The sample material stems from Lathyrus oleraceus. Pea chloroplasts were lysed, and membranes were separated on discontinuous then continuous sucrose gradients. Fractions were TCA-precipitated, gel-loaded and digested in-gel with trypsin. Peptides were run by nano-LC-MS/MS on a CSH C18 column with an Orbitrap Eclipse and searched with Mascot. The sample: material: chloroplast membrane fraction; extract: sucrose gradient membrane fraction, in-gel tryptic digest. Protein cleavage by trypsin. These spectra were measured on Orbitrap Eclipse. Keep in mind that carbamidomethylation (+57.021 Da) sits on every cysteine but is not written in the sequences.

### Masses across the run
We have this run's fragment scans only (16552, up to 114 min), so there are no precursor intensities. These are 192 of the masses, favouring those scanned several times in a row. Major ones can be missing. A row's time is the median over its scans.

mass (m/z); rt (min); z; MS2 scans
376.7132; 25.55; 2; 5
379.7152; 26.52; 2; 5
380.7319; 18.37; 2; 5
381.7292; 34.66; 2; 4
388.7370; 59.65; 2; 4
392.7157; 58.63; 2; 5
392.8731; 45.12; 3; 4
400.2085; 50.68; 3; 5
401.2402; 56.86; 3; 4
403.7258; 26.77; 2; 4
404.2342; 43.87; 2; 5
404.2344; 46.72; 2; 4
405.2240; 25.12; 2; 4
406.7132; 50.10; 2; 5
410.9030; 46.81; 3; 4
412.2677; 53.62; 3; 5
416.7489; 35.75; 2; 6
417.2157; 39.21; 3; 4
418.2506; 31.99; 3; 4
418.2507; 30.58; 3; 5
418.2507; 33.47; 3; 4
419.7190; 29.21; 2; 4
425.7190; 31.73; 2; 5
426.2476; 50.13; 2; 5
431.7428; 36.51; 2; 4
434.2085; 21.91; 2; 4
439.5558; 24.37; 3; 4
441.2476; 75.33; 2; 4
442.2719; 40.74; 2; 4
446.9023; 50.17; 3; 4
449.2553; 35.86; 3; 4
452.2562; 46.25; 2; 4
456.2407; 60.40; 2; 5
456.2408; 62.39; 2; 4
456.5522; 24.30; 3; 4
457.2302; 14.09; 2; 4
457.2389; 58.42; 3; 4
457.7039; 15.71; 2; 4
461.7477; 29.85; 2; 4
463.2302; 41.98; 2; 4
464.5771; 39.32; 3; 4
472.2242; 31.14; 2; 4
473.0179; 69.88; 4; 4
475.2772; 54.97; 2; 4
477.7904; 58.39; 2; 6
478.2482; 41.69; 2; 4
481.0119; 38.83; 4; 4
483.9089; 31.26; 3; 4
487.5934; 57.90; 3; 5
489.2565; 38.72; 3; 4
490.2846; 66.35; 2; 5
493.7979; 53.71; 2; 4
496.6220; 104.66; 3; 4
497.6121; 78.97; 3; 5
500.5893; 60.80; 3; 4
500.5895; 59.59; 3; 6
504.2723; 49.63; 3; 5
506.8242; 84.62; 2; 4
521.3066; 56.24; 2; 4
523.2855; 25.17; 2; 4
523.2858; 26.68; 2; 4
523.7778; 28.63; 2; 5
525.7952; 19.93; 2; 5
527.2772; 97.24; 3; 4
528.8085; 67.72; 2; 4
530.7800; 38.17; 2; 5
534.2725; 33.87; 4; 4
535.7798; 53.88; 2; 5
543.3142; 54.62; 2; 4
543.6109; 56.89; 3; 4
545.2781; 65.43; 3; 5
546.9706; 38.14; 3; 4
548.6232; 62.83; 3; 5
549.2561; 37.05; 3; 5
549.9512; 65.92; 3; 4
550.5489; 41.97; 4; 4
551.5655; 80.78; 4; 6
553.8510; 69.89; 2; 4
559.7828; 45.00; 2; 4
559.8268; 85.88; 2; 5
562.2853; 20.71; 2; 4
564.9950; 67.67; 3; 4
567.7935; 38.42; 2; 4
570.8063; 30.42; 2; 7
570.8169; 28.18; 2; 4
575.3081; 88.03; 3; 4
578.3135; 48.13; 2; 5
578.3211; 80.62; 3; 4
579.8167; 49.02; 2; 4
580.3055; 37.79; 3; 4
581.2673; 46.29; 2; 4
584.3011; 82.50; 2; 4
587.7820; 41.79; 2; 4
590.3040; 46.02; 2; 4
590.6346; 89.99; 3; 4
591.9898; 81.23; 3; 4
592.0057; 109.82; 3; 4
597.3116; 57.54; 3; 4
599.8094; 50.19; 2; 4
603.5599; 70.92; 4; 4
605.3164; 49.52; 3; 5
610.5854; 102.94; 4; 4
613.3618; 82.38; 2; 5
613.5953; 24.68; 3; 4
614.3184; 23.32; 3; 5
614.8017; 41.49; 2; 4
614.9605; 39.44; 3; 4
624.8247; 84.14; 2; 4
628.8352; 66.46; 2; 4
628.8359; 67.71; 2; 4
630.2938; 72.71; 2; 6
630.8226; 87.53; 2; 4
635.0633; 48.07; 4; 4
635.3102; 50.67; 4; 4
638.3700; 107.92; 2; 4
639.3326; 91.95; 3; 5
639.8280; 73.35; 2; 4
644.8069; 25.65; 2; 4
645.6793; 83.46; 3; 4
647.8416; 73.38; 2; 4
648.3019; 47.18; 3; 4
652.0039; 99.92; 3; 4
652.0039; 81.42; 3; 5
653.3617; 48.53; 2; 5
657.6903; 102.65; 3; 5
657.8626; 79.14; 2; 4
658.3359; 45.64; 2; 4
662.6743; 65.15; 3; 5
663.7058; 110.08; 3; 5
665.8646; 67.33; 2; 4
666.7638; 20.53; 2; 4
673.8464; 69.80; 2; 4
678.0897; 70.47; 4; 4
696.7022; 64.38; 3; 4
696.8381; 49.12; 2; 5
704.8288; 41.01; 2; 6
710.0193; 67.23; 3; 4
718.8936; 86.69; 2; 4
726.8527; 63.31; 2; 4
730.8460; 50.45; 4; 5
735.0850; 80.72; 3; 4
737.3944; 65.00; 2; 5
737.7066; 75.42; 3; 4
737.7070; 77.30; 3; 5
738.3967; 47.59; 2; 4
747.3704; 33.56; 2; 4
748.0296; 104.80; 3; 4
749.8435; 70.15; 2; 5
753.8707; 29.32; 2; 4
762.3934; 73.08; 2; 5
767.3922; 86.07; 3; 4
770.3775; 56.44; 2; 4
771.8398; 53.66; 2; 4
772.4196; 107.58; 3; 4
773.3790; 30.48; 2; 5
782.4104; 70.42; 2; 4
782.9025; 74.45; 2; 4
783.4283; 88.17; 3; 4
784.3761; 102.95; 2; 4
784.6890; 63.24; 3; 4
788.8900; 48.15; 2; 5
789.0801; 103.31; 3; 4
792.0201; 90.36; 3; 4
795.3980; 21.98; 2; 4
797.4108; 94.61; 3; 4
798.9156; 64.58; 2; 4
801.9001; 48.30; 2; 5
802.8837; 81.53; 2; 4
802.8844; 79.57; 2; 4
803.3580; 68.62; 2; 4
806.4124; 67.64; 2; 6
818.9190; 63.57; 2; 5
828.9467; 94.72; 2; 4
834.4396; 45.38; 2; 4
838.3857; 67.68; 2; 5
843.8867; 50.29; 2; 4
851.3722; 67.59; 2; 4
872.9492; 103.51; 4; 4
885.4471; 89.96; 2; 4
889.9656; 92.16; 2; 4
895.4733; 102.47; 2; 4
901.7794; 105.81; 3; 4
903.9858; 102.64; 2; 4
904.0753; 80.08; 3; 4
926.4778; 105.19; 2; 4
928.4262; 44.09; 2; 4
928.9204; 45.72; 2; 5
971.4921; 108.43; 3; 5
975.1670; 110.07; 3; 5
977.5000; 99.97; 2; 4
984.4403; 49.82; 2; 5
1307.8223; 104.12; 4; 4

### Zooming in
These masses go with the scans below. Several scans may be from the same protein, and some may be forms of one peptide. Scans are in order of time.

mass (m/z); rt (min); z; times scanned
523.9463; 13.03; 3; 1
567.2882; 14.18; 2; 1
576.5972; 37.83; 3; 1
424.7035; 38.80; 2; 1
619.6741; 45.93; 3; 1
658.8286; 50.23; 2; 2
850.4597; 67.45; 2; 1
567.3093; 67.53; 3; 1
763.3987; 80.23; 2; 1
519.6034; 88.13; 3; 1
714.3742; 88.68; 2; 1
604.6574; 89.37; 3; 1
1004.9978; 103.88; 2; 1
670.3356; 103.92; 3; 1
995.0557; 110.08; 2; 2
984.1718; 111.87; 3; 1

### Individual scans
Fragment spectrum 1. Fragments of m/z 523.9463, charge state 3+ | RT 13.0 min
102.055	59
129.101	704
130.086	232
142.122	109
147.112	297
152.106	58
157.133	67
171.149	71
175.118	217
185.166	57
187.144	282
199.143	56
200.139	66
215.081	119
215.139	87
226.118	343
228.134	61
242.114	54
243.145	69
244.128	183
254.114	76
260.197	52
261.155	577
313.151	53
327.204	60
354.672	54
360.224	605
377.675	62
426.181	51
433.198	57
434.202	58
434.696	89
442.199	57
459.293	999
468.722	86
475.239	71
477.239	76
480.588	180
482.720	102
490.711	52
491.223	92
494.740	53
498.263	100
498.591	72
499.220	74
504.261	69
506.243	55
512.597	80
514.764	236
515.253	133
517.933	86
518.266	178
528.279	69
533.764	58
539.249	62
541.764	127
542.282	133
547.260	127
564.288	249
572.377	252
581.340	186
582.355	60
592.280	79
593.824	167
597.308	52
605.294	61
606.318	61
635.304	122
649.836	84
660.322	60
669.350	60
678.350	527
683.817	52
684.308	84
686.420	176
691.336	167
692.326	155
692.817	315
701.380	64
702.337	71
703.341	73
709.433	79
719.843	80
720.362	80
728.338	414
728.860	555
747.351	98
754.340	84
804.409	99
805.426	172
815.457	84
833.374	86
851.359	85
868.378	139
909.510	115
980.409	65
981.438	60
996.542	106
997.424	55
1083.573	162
Annotation: 147.11: y1+; 260.20: y2+; 581.34: y5+; 709.43: y6+; 909.51: y8+; 996.54: y9+; 1083.57: y10+; 606.32: y11++; 649.84: y12++; 678.35: y13++; 728.86: y14++; 215.14: b2+; 129.10: y1-H2O+; 130.09: y1-NH3+; 597.31: y11-H2O++; 669.35: y13-H2O++; 720.36: y14-NH3++; 187.14: a2+; 517.93: prec-H2O+++; 518.27: prec-NH3+++; 102.06: E immonium
Candidate: LTGSQSSAEKPSHLK (confidence 99%)
Protein: Protein RETICULATA-RELATED 3 (KIW84_033874, A0A9D4XWY1)

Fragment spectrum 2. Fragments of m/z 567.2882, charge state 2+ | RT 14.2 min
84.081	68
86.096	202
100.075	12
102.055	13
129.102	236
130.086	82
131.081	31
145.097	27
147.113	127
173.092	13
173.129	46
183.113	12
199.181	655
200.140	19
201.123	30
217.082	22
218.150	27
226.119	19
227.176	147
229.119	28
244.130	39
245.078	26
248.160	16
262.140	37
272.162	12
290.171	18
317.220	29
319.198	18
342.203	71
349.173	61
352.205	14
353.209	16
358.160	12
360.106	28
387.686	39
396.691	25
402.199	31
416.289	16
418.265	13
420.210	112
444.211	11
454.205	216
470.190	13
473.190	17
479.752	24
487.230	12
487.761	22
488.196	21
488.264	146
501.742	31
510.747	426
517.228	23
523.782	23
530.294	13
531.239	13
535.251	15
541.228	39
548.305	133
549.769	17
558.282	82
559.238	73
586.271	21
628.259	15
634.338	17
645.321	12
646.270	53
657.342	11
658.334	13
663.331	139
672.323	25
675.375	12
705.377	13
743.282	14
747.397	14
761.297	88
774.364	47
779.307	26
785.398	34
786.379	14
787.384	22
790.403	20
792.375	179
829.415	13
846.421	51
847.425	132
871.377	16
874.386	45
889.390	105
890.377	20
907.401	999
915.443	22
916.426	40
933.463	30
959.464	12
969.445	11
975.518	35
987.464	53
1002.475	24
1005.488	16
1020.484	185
Annotation: 147.11: y1+; 262.14: y2+; 349.17: y3+; 420.21: y4+; 548.31: y5+; 663.33: y6+; 792.38: y7+; 396.69: y7++; 907.40: y8+; 454.21: y8++; 1020.48: y9+; 510.75: y9++; 227.18: b2+; 342.20: b3+; 586.27: b5+; 785.40: b7+; 987.46: b9+; 129.10: y1-H2O+; 130.09: y1-NH3+; 244.13: y2-H2O+; 402.20: y4-H2O+; 530.29: y5-H2O+; 645.32: y6-H2O+; 774.36: y7-H2O+; 387.69: y7-H2O++; 889.39: y8-H2O+; 890.38: y8-NH3+; 1002.48: y9-H2O+; 501.74: y9-H2O++; 969.45: b9-H2O+; 199.18: a2+; 959.46: a9+; 558.28: prec-H2O++; 200.14: int. KA; 201.12: int. LD-CO; 217.08: int. DE-CO; 229.12: int. LD; 245.08: int. DE; 358.16: int. LDE; 360.11: int. DED; 444.21: int. EDKA; 473.19: int. LDED; 488.20: int. DEDK; 84.08: K-NH3 immonium; 86.10: L/I immonium; 102.06: E immonium
Candidate: LLDEDKASDK (confidence 99%)
Protein: Aldehyde dehydrogenase (KIW84_071226, A0A9D4ZSW1)

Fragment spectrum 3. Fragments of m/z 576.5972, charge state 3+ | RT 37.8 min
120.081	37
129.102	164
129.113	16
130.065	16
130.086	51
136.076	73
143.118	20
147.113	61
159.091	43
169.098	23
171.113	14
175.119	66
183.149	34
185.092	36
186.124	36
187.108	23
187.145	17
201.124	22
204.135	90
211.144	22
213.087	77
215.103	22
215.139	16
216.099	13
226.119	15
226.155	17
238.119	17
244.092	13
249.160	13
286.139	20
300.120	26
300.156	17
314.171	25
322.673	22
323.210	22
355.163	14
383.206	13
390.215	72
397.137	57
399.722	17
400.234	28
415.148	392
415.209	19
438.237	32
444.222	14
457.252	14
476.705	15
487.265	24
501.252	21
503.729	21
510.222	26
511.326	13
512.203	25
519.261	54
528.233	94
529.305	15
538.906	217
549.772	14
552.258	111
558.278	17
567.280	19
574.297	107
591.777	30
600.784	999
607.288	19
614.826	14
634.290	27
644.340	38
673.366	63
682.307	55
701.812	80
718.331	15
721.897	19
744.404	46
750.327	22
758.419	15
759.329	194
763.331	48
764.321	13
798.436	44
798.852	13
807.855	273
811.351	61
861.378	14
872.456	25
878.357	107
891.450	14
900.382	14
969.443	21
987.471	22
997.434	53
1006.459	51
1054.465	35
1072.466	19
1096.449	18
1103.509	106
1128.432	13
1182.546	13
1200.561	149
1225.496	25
Annotation: 147.11: y1+; 204.14: y2+; 390.22: y3+; 519.26: y4+; 634.29: y5+; 763.33: y6+; 878.36: y7+; 1006.46: y8+; 503.73: y8++; 1103.51: y9+; 552.26: y9++; 1200.56: y10+; 600.78: y10++; 701.81: y12++; 759.33: y13++; 807.86: y14++; 538.91: y14+++; 211.14: b2+; 528.23: b5+; 129.10: y1-H2O+; 130.09: y1-NH3+; 186.12: y2-H2O+; 187.11: y2-NH3+; 501.25: y4-H2O+; 1182.55: y10-H2O+; 591.78: y10-H2O++; 750.33: y13-H2O++; 798.85: y14-H2O++; 510.22: b5-H2O+; 183.15: a2+; 185.09: int. PD-CO; 213.09: int. PD; 226.16: int. PK; 300.12: int. PDS; 323.21: int. PPK; 415.15: int. PDSD; 438.24: int. DPPK; 512.20: int. PDSDP; 567.28: int. PPKDE; 682.31: int. PPKDED; 159.09: W immonium
Candidate: LPDSDPPKDEDEWGK (confidence 99%)
Protein: Plastoglobulin-1, chloroplastic (PG1, Q9ZP40)

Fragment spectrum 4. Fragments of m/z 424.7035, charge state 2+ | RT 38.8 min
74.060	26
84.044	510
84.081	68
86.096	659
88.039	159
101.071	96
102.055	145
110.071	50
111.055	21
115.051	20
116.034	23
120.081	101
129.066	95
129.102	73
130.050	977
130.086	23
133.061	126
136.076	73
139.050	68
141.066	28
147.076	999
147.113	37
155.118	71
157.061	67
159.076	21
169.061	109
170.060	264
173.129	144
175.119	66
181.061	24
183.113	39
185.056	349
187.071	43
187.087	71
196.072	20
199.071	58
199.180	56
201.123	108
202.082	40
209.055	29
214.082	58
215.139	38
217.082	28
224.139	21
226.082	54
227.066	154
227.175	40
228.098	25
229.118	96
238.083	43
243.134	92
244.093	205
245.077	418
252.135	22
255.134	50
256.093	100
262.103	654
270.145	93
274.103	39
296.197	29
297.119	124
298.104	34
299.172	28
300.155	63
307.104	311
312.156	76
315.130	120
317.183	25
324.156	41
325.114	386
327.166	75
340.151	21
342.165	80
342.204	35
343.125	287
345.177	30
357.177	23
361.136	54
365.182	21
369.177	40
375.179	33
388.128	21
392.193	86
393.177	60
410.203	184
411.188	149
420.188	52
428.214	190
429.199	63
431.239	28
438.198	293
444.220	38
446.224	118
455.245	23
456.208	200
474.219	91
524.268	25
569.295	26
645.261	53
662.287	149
Annotation: 147.08: y1+; 262.10: y2+; 187.07: b2+; 274.10: b3+; 361.14: b4+; 474.22: b5+; 129.07: y1-H2O+; 130.05: y1-NH3+; 244.09: y2-H2O+; 245.08: y2-NH3+; 357.18: y3-H2O+; 169.06: b2-H2O+; 256.09: b3-H2O+; 343.13: b4-H2O+; 456.21: b5-H2O+; 569.30: b6-H2O+; 102.06: a1+; 159.08: a2+; 446.22: a5+; 173.13: int. SL-CO; 183.11: int. SL-H2O; 199.18: int. LL-CO; 201.12: int. SL; 227.18: int. LL; 229.12: int. LD; 342.20: int. LLD; 345.18: int. GSSL; 84.04: E-H2O immonium; 86.10: L/I immonium; 88.04: D immonium; 101.07: Q immonium
Candidate: EGSSLLDQ (confidence 99%)
Protein: Plastoglobulin-1, chloroplastic (PG1, Q9ZP40)

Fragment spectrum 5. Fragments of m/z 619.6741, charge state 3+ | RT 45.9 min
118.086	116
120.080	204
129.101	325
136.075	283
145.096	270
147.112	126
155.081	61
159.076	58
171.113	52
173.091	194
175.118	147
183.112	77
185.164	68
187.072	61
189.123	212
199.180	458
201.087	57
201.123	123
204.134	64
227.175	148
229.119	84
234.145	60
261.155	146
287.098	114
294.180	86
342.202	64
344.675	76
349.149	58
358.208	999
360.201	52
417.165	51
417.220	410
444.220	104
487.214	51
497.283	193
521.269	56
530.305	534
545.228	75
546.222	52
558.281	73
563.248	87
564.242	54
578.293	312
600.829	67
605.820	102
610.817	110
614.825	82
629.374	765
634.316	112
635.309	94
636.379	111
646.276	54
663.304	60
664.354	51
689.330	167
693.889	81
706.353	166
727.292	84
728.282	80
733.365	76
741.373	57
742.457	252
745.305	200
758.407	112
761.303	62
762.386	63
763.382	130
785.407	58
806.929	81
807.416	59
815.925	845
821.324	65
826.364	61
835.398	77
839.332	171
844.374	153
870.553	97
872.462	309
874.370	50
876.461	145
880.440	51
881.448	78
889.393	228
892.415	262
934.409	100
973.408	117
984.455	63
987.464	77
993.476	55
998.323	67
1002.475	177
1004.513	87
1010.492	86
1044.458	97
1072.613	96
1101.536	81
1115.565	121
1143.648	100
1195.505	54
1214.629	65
Against scan 2, this peptide measures about 723.44 Da heavier. Shared peaks include scan 2's b2+, b3+, b7+ and b9+. Shifted by that mass, divided by the ion's charge: that scan's y1+ to 870.55 (y8+ here), y3+ to 1072.61 (y10+ here), y4+ to 1143.65 (y11+ here), y7++ to 758.41 (y14++ here), y8++ to 815.93 (y15++ here).
Annotation: 175.12: y1+; 360.20: y3+; 417.22: y4+; 530.31: y5+; 629.37: y6+; 742.46: y7+; 870.55: y8+; 1072.61: y10+; 1143.65: y11+; 636.38: y12++; 693.89: y13++; 758.41: y14++; 815.93: y15++; 872.46: y16++; 227.18: b2+; 342.20: b3+; 785.41: b7+; 987.46: b9+; 1115.57: b10+; 558.28: b10++; 614.83: b11++; 664.35: b12++; 807.42: y15-NH3++; 605.82: b11-H2O++; 199.18: a2+
Candidate: LLDEDKASDKIVLGGQR (confidence 99%)
Protein: Aldehyde dehydrogenase (KIW84_071226, A0A9D4ZSW1)

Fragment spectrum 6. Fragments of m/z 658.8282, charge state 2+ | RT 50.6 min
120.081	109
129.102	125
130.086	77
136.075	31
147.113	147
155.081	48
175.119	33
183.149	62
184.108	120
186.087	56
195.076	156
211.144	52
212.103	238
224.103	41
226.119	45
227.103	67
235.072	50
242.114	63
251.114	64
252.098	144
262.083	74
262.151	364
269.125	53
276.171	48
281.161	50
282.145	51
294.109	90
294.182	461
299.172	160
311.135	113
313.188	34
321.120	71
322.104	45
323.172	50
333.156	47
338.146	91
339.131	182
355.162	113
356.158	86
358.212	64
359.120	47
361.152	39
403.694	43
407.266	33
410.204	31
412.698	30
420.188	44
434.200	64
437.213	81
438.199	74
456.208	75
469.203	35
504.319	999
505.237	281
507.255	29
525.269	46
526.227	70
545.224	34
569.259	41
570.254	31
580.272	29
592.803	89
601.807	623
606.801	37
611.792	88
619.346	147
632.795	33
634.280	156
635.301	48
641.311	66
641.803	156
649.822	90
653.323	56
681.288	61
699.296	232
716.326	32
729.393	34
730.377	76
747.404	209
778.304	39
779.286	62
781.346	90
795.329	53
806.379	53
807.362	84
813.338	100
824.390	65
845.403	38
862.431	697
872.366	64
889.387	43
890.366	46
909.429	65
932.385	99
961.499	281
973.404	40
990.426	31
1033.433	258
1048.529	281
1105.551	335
Annotation: 147.11: y1+; 294.18: y2+; 407.27: y3+; 504.32: y4+; 619.35: y5+; 747.40: y6+; 862.43: y7+; 961.50: y8+; 1048.53: y9+; 1105.55: y10+; 601.81: y11++; 212.10: b2+; 269.13: b3+; 356.16: b4+; 570.25: b6+; 813.34: b8+; 129.10: y1-H2O+; 130.09: y1-NH3+; 276.17: y2-H2O+; 729.39: y6-H2O+; 730.38: y6-NH3+; 845.40: y7-NH3+; 592.80: y11-H2O++; 195.08: b2-NH3+; 251.11: b3-H2O+; 252.10: b3-NH3+; 338.15: b4-H2O+; 339.13: b4-NH3+; 437.21: b5-H2O+; 438.20: b5-NH3+; 681.29: b7-NH3+; 795.33: b8-H2O+; 184.11: a2+; 649.82: prec-H2O++; 155.08: int. PG; 183.15: int. PI-CO; 211.14: int. PI; 224.10: int. PGS-H2O; 242.11: int. PGS; 358.21: int. PIF; 359.12: int. N[Deamidated]QD; 456.21: int. PGSVN[Deamidated]; 120.08: F immonium
Candidate: NPGSVN[Deamidated]QDPIFK (confidence 99%)
Protein: Chlorophyll a-b binding protein P4, chloroplastic (lhcA-P4, Q9SQL2)

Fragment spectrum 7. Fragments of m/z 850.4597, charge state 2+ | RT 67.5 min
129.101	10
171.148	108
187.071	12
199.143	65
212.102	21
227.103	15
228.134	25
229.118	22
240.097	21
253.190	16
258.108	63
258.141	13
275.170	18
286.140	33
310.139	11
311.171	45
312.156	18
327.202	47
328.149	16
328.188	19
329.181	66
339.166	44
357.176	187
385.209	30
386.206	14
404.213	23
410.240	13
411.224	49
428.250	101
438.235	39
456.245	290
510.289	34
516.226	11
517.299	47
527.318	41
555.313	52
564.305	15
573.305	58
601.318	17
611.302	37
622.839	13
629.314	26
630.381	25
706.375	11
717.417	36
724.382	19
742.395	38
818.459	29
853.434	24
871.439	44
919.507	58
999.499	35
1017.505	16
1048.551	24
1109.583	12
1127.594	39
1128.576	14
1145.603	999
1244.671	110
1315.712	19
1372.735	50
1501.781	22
Annotation: 275.17: y2+; 404.21: y3+; 517.30: y4+; 630.38: y5+; 717.42: y6+; 818.46: y7+; 919.51: y8+; 1048.55: y9+; 1145.60: y10+; 573.31: y10++; 1244.67: y11+; 622.84: y11++; 1315.71: y12+; 1372.74: y13+; 1501.78: y14+; 199.14: b2+; 328.19: b3+; 385.21: b4+; 456.25: b5+; 555.31: b6+; 129.10: y1-H2O+; 258.14: y2-NH3+; 386.21: y3-H2O+; 1127.59: y10-H2O+; 1128.58: y10-NH3+; 564.31: y10-H2O++; 438.24: b5-H2O+; 171.15: a2+; 428.25: a5+; 527.32: a6+; 187.07: int. EG; 227.10: int. PE; 228.13: int. GAV; 229.12: int. VE; 240.10: int. EQ-H2O; 258.11: int. EQ; 286.14: int. VEG; 310.14: int. PET-H2O; 328.15: int. PET; 357.18: int. VEGA; 516.23: int. PETTS; 629.31: int. PETTSL
Candidate: VVEGAVPETTSLLEQK (confidence 99%)
Protein: Aldehyde dehydrogenase (KIW84_071226, A0A9D4ZSW1)

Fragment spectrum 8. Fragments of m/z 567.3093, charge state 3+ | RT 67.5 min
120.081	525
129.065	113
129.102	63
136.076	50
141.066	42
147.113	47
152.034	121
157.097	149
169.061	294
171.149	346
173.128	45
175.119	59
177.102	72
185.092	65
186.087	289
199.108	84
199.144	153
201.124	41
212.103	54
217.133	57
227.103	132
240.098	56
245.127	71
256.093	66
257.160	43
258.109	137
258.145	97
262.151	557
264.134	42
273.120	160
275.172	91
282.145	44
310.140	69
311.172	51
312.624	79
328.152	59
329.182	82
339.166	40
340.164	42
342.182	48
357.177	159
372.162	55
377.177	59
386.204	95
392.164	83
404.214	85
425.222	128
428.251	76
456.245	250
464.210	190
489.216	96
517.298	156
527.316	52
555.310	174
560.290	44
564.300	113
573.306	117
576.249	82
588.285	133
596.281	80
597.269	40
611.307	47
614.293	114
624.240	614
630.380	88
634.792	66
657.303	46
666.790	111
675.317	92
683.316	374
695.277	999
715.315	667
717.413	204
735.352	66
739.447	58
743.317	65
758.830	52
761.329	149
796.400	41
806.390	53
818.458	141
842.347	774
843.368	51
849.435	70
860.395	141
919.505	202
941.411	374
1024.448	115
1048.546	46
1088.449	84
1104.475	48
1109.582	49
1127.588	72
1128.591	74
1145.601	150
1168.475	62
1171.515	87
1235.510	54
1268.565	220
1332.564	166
The same neutral mass as scan 7, in a different charge state and at about the same time. Recurring here: scan 7's y4+, y5+, y6+, y7+, y8+, y9+, y10+ and y10++.
Annotation: 147.11: y1+; 275.17: y2+; 404.21: y3+; 517.30: y4+; 630.38: y5+; 717.41: y6+; 818.46: y7+; 919.51: y8+; 1048.55: y9+; 1145.60: y10+; 573.31: y10++; 199.14: b2+; 456.25: b5+; 555.31: b6+; 129.10: y1-H2O+; 257.16: y2-H2O+; 258.15: y2-NH3+; 386.20: y3-H2O+; 1127.59: y10-H2O+; 564.30: y10-H2O++; 171.15: a2+; 428.25: a5+; 527.32: a6+; 1128.59: y10-H2O+ M+1
Candidate: VVEGAVPETTSLLEQK (confidence 99%)
Protein: Aldehyde dehydrogenase (KIW84_071226, A0A9D4ZSW1)
Looks chimeric with: GQSPPFM[Oxidation]VFACSDSR, charge 3, m/z 567.92; its peaks: 175.12: y1+; 186.09: b2+; 262.15: y2+; 273.12: b3+; 377.18: y3+; 464.21: y4+; 614.29: b6+; 624.24: y5+; 695.28: y6+; 761.33: b7+; 842.35: y7+; 860.40: b8+; 941.41: y8+; 1088.45: y9+; 1235.51: y10+; 1332.56: y11+

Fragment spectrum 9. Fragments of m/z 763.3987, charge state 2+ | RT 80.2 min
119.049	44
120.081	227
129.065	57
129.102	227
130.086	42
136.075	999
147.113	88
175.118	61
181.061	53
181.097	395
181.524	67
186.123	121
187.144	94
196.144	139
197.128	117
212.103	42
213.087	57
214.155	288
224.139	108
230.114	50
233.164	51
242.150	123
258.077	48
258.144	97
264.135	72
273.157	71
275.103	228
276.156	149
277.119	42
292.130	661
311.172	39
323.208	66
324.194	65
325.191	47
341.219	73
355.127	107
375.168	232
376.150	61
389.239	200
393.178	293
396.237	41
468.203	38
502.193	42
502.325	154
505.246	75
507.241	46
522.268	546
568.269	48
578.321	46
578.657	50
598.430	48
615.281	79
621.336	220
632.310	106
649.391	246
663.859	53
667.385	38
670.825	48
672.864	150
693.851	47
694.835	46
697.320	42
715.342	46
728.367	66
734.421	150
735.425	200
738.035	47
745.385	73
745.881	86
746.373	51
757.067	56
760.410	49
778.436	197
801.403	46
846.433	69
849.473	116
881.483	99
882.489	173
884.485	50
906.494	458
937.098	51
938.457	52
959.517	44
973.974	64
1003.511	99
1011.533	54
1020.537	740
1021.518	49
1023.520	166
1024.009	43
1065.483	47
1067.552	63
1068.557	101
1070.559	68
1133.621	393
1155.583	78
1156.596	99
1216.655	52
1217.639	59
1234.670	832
Annotation: 147.11: y1+; 276.16: y2+; 389.24: y3+; 502.33: y4+; 649.39: y5+; 778.44: y6+; 849.47: y7+; 906.49: y8+; 1020.54: y9+; 1133.62: y10+; 1234.67: y11+; 292.13: b2+; 393.18: b3+; 129.10: y1-H2O+; 130.09: y1-NH3+; 258.14: y2-H2O+; 1003.51: y9-NH3+; 1216.66: y11-H2O+; 1217.64: y11-NH3+; 672.86: y12-H2O++; 275.10: b2-NH3+; 375.17: b3-H2O+; 376.15: b3-NH3+; 264.14: a2+; 129.07: int. GA; 212.10: int. QT-H2O; 230.11: int. QT; 277.12: int. EF; 120.08: F immonium; 136.08: Y immonium
Candidate: YQTLNGAEFLLEK (confidence 99%)
Protein: Protein RETICULATA-RELATED 3 (KIW84_033874, A0A9D4XWY1)

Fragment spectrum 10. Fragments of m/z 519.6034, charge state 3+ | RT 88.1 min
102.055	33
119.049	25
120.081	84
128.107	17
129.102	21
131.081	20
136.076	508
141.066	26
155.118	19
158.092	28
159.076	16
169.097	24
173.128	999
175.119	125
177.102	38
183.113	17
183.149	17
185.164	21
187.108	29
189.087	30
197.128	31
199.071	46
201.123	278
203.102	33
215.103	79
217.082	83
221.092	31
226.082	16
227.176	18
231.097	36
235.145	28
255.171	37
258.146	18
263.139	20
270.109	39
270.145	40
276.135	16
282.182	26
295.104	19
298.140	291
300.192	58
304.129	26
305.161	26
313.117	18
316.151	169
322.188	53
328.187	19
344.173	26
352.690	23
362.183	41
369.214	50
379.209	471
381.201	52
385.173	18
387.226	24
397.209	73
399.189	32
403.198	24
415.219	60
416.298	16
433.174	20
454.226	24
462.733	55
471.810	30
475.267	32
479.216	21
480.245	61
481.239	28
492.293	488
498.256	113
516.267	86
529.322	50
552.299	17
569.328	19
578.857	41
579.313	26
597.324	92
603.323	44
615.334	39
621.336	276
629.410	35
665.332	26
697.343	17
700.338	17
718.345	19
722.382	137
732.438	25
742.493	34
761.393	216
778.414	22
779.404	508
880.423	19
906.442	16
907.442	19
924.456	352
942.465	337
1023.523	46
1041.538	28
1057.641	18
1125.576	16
Annotation: 175.12: y1+; 322.19: y2+; 379.21: y3+; 492.29: y4+; 621.34: y5+; 722.38: y6+; 779.40: y7+; 942.47: y8+; 1041.54: y9+; 201.12: b2+; 300.19: b3+; 415.22: b4+; 516.27: b5+; 615.33: b6+; 158.09: y1-NH3+; 305.16: y2-NH3+; 362.18: y3-NH3+; 475.27: y4-NH3+; 603.32: y5-H2O+; 352.69: y6-H2O++; 761.39: y7-H2O+; 381.20: y7-H2O++; 924.46: y8-H2O+; 462.73: y8-H2O++; 1023.52: y9-H2O+; 183.11: b2-H2O+; 282.18: b3-H2O+; 397.21: b4-H2O+; 498.26: b5-H2O+; 597.32: b6-H2O+; 173.13: a2+; 387.23: a4+; 131.08: int. GT-CO; 141.07: int. GT-H2O; 159.08: int. GT; 187.11: int. VD-CO; 189.09: int. DT-CO; 199.07: int. DT-H2O; 203.10: int. TE-CO; 215.10: int. VD; 217.08: int. DT; 221.09: int. YG; 231.10: int. TE; 235.15: int. VY-CO; 263.14: int. VY; 298.14: int. VDT-H2O; 316.15: int. VDT; 328.19: int. LVD; 479.22: int. DTVY; 102.06: E immonium; 120.08: F immonium; 136.08: Y immonium
Candidate: SLVDTVYGTELGFR (confidence 99%)
Protein: Plastoglobulin-1, chloroplastic (PG1, Q9ZP40)
Looks chimeric with: ENSAVDSLLNVLKR, charge 3, m/z 519.96; its peaks: 416.30: y3+; 629.41: y5+; 742.49: y6+; 1057.64: y9+

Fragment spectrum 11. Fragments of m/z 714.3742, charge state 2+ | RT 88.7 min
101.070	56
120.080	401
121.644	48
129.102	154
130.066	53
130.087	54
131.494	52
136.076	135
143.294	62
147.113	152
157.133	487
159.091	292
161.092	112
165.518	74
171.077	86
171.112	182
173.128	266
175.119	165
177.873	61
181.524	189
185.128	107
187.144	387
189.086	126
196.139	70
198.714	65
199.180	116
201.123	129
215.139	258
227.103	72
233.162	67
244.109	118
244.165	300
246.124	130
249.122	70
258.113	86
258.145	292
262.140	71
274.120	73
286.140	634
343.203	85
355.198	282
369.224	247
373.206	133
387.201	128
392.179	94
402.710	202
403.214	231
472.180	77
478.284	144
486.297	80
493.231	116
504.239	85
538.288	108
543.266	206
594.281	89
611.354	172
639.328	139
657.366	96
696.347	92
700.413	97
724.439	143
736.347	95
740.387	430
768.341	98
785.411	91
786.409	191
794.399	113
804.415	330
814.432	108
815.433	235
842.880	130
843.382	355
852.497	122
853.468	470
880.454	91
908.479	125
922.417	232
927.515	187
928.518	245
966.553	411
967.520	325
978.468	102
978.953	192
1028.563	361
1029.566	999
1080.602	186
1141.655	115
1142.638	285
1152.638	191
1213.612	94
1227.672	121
Annotation: 147.11: y1+; 262.14: y2+; 538.29: y4+; 639.33: y5+; 740.39: y6+; 853.47: y7+; 966.55: y8+; 1152.64: y9+; 189.09: b2+; 129.10: y1-H2O+; 130.09: y1-NH3+; 171.08: b2-H2O+; 258.11: b3-H2O+; 161.09: a2+; 136.08: Y immonium; 159.09: W immonium
Candidate: TSSWLITTYLDK (confidence 99%)
Protein: Plastoglobulin-1, chloroplastic (PG1, Q9ZP40)

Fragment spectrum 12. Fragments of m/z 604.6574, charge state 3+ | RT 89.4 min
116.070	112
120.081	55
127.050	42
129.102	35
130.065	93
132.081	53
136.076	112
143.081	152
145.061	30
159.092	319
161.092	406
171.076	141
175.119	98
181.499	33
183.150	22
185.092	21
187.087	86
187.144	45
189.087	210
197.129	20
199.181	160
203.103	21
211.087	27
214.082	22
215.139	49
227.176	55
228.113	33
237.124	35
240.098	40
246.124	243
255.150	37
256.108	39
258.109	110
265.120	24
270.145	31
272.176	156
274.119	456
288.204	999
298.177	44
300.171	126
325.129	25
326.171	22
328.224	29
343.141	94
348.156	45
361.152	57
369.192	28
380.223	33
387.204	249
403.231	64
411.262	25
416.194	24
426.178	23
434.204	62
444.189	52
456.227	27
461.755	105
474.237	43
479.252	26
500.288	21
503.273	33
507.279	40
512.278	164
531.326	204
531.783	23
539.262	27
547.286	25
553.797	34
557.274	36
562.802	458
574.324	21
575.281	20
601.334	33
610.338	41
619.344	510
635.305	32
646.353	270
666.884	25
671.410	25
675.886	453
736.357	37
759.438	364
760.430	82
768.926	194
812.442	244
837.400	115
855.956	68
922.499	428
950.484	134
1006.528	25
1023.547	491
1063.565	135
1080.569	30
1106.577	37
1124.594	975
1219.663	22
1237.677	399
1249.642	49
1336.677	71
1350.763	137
Compared with scan 11, this peptide measures about 384.22 Da heavier. The peaks in common include scan 11's b2+. Shifted by that mass: that scan's y1+ to 531.33 (y4+ here), y2+ to 646.35 (y5+ here), y4+ to 922.50 (y7+ here), y5+ to 1023.55 (y8+ here), y6+ to 1124.59 (y9+ here).
Annotation: 175.12: y1+; 288.20: y2+; 403.23: y3+; 531.33: y4+; 646.35: y5+; 759.44: y6+; 380.22: y6++; 922.50: y7+; 461.76: y7++; 1023.55: y8+; 512.28: y8++; 1124.59: y9+; 562.80: y9++; 1237.68: y10+; 619.34: y10++; 1350.76: y11+; 675.89: y11++; 768.93: y12++; 812.44: y13++; 855.96: y14++; 189.09: b2+; 575.28: b5+; 1006.53: y8-NH3+; 503.27: y8-H2O++; 1106.58: y9-H2O+; 553.80: y9-H2O++; 1219.66: y10-H2O+; 610.34: y10-H2O++; 666.88: y11-H2O++; 171.08: b2-H2O+; 258.11: b3-H2O+; 444.19: b4-H2O+; 557.27: b5-H2O+; 161.09: a2+; 547.29: a5+; 185.09: int. TT-H2O; 187.14: int. IT-CO; 197.13: int. IT-H2O; 199.18: int. LI-CO; 203.10: int. TT; 215.14: int. IT; 227.18: int. LI; 237.12: int. TY-CO; 246.12: int. SW-CO; 256.11: int. SW-H2O; 265.12: int. TY; 272.18: int. WL-CO; 274.12: int. SW; 300.17: int. WL; 328.22: int. LIT; 343.14: int. SSW-H2O; 361.15: int. SSW; 369.19: int. SWL-H2O; 387.20: int. SWL; 474.24: int. SSWL; 479.25: int. ITTY; 500.29: int. SWLI; 136.08: Y immonium; 159.09: W immonium
Candidate: TSSWLITTYLDKDLR (confidence 99%)
Protein: Plastoglobulin-1, chloroplastic (PG1, Q9ZP40)

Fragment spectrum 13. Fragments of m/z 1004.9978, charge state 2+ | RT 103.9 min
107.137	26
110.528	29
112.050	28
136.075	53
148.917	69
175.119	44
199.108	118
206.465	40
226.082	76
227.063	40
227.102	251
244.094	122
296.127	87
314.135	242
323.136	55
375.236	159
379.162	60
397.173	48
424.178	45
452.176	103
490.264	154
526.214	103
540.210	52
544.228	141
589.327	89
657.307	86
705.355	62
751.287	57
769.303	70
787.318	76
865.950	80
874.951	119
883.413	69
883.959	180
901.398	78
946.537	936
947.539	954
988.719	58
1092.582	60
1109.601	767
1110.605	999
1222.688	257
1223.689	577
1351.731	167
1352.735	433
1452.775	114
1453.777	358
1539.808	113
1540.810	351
Annotation: 175.12: y1+; 375.24: y3+; 490.26: y4+; 589.33: y5+; 946.54: y8+; 1109.60: y9+; 1222.69: y10+; 1351.73: y11+; 1452.78: y12+; 1539.81: y13+; 244.09: b2+; 787.32: b7+; 1092.58: y9-NH3+; 874.95: y15-NH3++; 226.08: b2-H2O+; 323.14: b3-H2O+; 452.18: b4-H2O+; 769.30: b7-H2O+; 296.13: int. PES-H2O; 314.14: int. PES; 544.23: int. PESTE; 657.31: int. PESTEI; 136.08: Y immonium; 947.54: y8+ M+1; 1110.61: y9+ M+1
Candidate: ENPESTEIYPFLVDLSR (confidence 99%)
Protein: Thioredoxin-like protein cdsp32 (KIW84_060030, A0A9D5A4L7)

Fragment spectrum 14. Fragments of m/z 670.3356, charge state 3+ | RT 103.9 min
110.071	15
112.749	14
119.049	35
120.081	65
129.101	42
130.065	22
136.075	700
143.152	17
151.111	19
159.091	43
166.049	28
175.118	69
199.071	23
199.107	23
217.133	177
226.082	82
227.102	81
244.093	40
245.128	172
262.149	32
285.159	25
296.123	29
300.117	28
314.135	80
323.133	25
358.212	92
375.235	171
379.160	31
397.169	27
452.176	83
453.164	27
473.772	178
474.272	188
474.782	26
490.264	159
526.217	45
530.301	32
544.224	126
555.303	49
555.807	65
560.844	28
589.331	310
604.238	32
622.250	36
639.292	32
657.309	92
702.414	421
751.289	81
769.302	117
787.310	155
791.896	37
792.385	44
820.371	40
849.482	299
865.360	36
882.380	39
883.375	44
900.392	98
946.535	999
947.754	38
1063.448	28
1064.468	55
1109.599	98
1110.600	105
Same neutral mass as scan 13, at another charge and at about the same time. Recurring here: that scan's b2+, b7+, y1+, y3+, y4+, y5+, y8+ and y9+.
Annotation: 175.12: y1+; 262.15: y2+; 375.24: y3+; 490.26: y4+; 589.33: y5+; 702.41: y6+; 849.48: y7+; 946.54: y8+; 473.77: y8++; 1109.60: y9+; 555.30: y9++; 244.09: b2+; 787.31: b7+; 900.39: b8+; 1063.45: b9+; 358.21: y3-NH3+; 226.08: b2-H2O+; 323.13: b3-H2O+; 452.18: b4-H2O+; 453.16: b4-NH3+; 769.30: b7-H2O+; 882.38: b8-H2O+; 883.38: b8-NH3+; 199.11: int. PE-CO; 217.13: int. PF-CO; 227.10: int. PE; 245.13: int. PF; 296.12: int. PES-H2O; 314.14: int. PES; 544.22: int. PESTE; 657.31: int. PESTEI; 120.08: F immonium; 136.08: Y immonium; 474.27: y8++ M+1; 555.81: y9++ M+1; 1110.60: y9+ M+1
Candidate: ENPESTEIYPFLVDLSR (confidence 99%)
Protein: Thioredoxin-like protein cdsp32 (KIW84_060030, A0A9D5A4L7)

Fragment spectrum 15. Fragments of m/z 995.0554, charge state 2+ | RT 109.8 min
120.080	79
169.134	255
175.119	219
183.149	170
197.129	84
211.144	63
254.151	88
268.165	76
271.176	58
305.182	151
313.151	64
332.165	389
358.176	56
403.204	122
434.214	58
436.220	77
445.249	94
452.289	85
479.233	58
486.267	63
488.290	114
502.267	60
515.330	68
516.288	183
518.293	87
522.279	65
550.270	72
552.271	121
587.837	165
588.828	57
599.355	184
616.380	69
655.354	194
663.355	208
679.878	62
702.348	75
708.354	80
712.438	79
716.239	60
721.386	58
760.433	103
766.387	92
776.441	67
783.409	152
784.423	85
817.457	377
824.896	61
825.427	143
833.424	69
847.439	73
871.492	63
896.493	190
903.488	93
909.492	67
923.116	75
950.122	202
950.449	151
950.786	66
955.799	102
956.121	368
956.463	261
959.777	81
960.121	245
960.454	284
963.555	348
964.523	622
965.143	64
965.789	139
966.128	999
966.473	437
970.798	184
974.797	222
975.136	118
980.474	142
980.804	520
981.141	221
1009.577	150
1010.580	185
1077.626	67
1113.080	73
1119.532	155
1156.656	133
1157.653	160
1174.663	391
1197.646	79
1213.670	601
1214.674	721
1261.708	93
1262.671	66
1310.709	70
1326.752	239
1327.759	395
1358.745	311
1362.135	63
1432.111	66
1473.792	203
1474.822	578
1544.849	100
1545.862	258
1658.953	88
Annotation: 305.18: y3+; 518.29: y5+; 655.35: y6+; 783.41: y7+; 896.49: y8+; 1009.58: y9+; 1156.66: y10+; 1213.67: y11+; 1326.75: y12+; 1544.85: y14+; 332.17: b3+; 445.25: b4+; 516.29: b5+; 663.36: b6+; 776.44: b7+; 766.39: y7-NH3+; 268.17: b3-CH4SO+; 452.29: b5-CH4SO+; 599.36: b6-CH4SO+; 712.44: b7-CH4SO+; 784.42: b14-H2O++; 488.29: a5+; 120.08: F immonium; 1010.58: y9+ M+1; 1157.65: y10+ M+1; 1214.67: y11+ M+1
Candidate: LAM[Oxidation]LAFLGFIIQHNVTGK (confidence 99%)
Protein: Chlorophyll a-b binding protein P4, chloroplastic (lhcA-P4, Q9SQL2)

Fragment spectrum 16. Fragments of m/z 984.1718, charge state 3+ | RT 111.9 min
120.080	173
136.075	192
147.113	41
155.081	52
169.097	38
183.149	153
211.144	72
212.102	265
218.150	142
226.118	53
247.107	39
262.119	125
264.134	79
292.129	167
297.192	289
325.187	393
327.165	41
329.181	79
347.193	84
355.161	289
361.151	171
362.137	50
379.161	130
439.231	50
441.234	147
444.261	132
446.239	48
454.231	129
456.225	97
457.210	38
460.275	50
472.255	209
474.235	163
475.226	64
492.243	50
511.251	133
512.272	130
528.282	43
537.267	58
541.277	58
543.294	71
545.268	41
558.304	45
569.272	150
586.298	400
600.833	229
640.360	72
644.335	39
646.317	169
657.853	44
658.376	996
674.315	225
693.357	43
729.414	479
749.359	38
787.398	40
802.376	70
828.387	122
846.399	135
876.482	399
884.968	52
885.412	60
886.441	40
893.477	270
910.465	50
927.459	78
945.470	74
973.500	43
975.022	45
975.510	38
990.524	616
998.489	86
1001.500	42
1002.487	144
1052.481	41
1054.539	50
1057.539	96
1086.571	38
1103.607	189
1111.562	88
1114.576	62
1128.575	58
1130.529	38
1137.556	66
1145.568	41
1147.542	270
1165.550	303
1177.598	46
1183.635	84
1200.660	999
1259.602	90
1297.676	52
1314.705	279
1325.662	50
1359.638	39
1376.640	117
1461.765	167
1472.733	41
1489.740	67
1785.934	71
Annotation: 147.11: y1+; 218.15: y2+; 347.19: y3+; 460.28: y4+; 658.38: y6+; 729.41: y7+; 876.48: y8+; 990.52: y9+; 1103.61: y10+; 1200.66: y11+; 600.83: y11++; 1314.71: y12+; 657.85: y12++; 1461.77: y13+; 1785.93: y17+; 893.48: y17++; 292.13: b2+; 379.16: b3+; 492.24: b4+; 846.40: b8+; 945.47: b9+; 1002.49: b10+; 1165.55: b11+; 1376.64: b14+; 1489.74: b15+; 329.18: y3-H2O+; 640.36: y6-H2O+; 973.50: y9-NH3+; 1086.57: y10-NH3+; 1183.64: y11-NH3+; 1297.68: y12-NH3+; 884.97: y17-NH3++; 361.15: b3-H2O+; 362.14: b3-NH3+; 474.24: b4-H2O+; 828.39: b8-H2O+; 927.46: b9-H2O+; 1147.54: b11-H2O+; 264.13: a2+; 1137.56: a11+; 155.08: int. PG; 169.10: int. PA; 183.15: int. LP-CO; 211.14: int. LP; 212.10: int. NP; 226.12: int. PAG; 262.12: int. FN; 325.19: int. NPL; 355.16: int. PAGE; 439.23: int. NPLN; 441.23: int. PTLE; 446.24: int. LNFA; 454.23: int. PAGEV; 472.26: int. IFNP; 511.25: int. PAGEVG; 512.27: int. PTLEA; 543.29: int. PLNFA; 586.30: int. PGGIFN; 120.08: F immonium; 136.08: Y immonium
Candidate: QYSLPAGEVGYPGGIFNPLNFAPTLEAK (confidence 99%)
Protein: Chlorophyll a-b binding protein P4, chloroplastic (lhcA-P4, Q9SQL2)

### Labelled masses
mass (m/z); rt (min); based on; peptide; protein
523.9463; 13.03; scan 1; LTGSQSSAEKPSHLK; Protein RETICULATA-RELATED 3 (A0A9D4XWY1)
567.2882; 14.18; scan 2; LLDEDKASDK; Aldehyde dehydrogenase (A0A9D4ZSW1)
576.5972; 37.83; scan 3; LPDSDPPKDEDEWGK; PG1
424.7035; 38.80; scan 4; EGSSLLDQ; PG1
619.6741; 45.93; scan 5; LLDEDKASDKIVLGGQR; Aldehyde dehydrogenase (A0A9D4ZSW1)
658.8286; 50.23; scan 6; NPGSVN[Deamidated]QDPIFK; lhcA-P4
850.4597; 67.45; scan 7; VVEGAVPETTSLLEQK; Aldehyde dehydrogenase (A0A9D4ZSW1)
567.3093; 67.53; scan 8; VVEGAVPETTSLLEQK; Aldehyde dehydrogenase (A0A9D4ZSW1)
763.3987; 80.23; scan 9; YQTLNGAEFLLEK; Protein RETICULATA-RELATED 3 (A0A9D4XWY1)
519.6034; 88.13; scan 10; SLVDTVYGTELGFR; PG1
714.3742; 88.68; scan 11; TSSWLITTYLDK; PG1
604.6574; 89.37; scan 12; TSSWLITTYLDKDLR; PG1
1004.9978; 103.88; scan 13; ENPESTEIYPFLVDLSR; Thioredoxin-like protein cdsp32 (A0A9D5A4L7)
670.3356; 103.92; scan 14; ENPESTEIYPFLVDLSR; Thioredoxin-like protein cdsp32 (A0A9D5A4L7)
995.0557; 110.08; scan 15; LAM[Oxidation]LAFLGFIIQHNVTGK; lhcA-P4
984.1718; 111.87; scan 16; QYSLPAGEVGYPGGIFNPLNFAPTLEAK; lhcA-P4

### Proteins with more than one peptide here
- Scans 1 and 9: 2 peptides of Protein RETICULATA-RELATED 3 (KIW84_033874, A0A9D4XWY1). These scans cover residues 259-271 and 303-317 of its 342 residues.
- Scans 2, 5, 7 and 8: 3 peptides of Aldehyde dehydrogenase (KIW84_071226, A0A9D4ZSW1). These scans cover residues 234-249 and 367-383 of its 546 residues.
- Scans 3, 4, 10, 11 and 12: 5 peptides of Plastoglobulin-1, chloroplastic (PG1, Q9ZP40). These scans cover residues 81-95, 138-151, 323-337 and 351-358 of its 358 residues.
- Scans 6, 15 and 16: 3 peptides of Chlorophyll a-b binding protein P4, chloroplastic (lhcA-P4, Q9SQL2). These scans cover residues 162-201 and 210-227 of its 252 residues.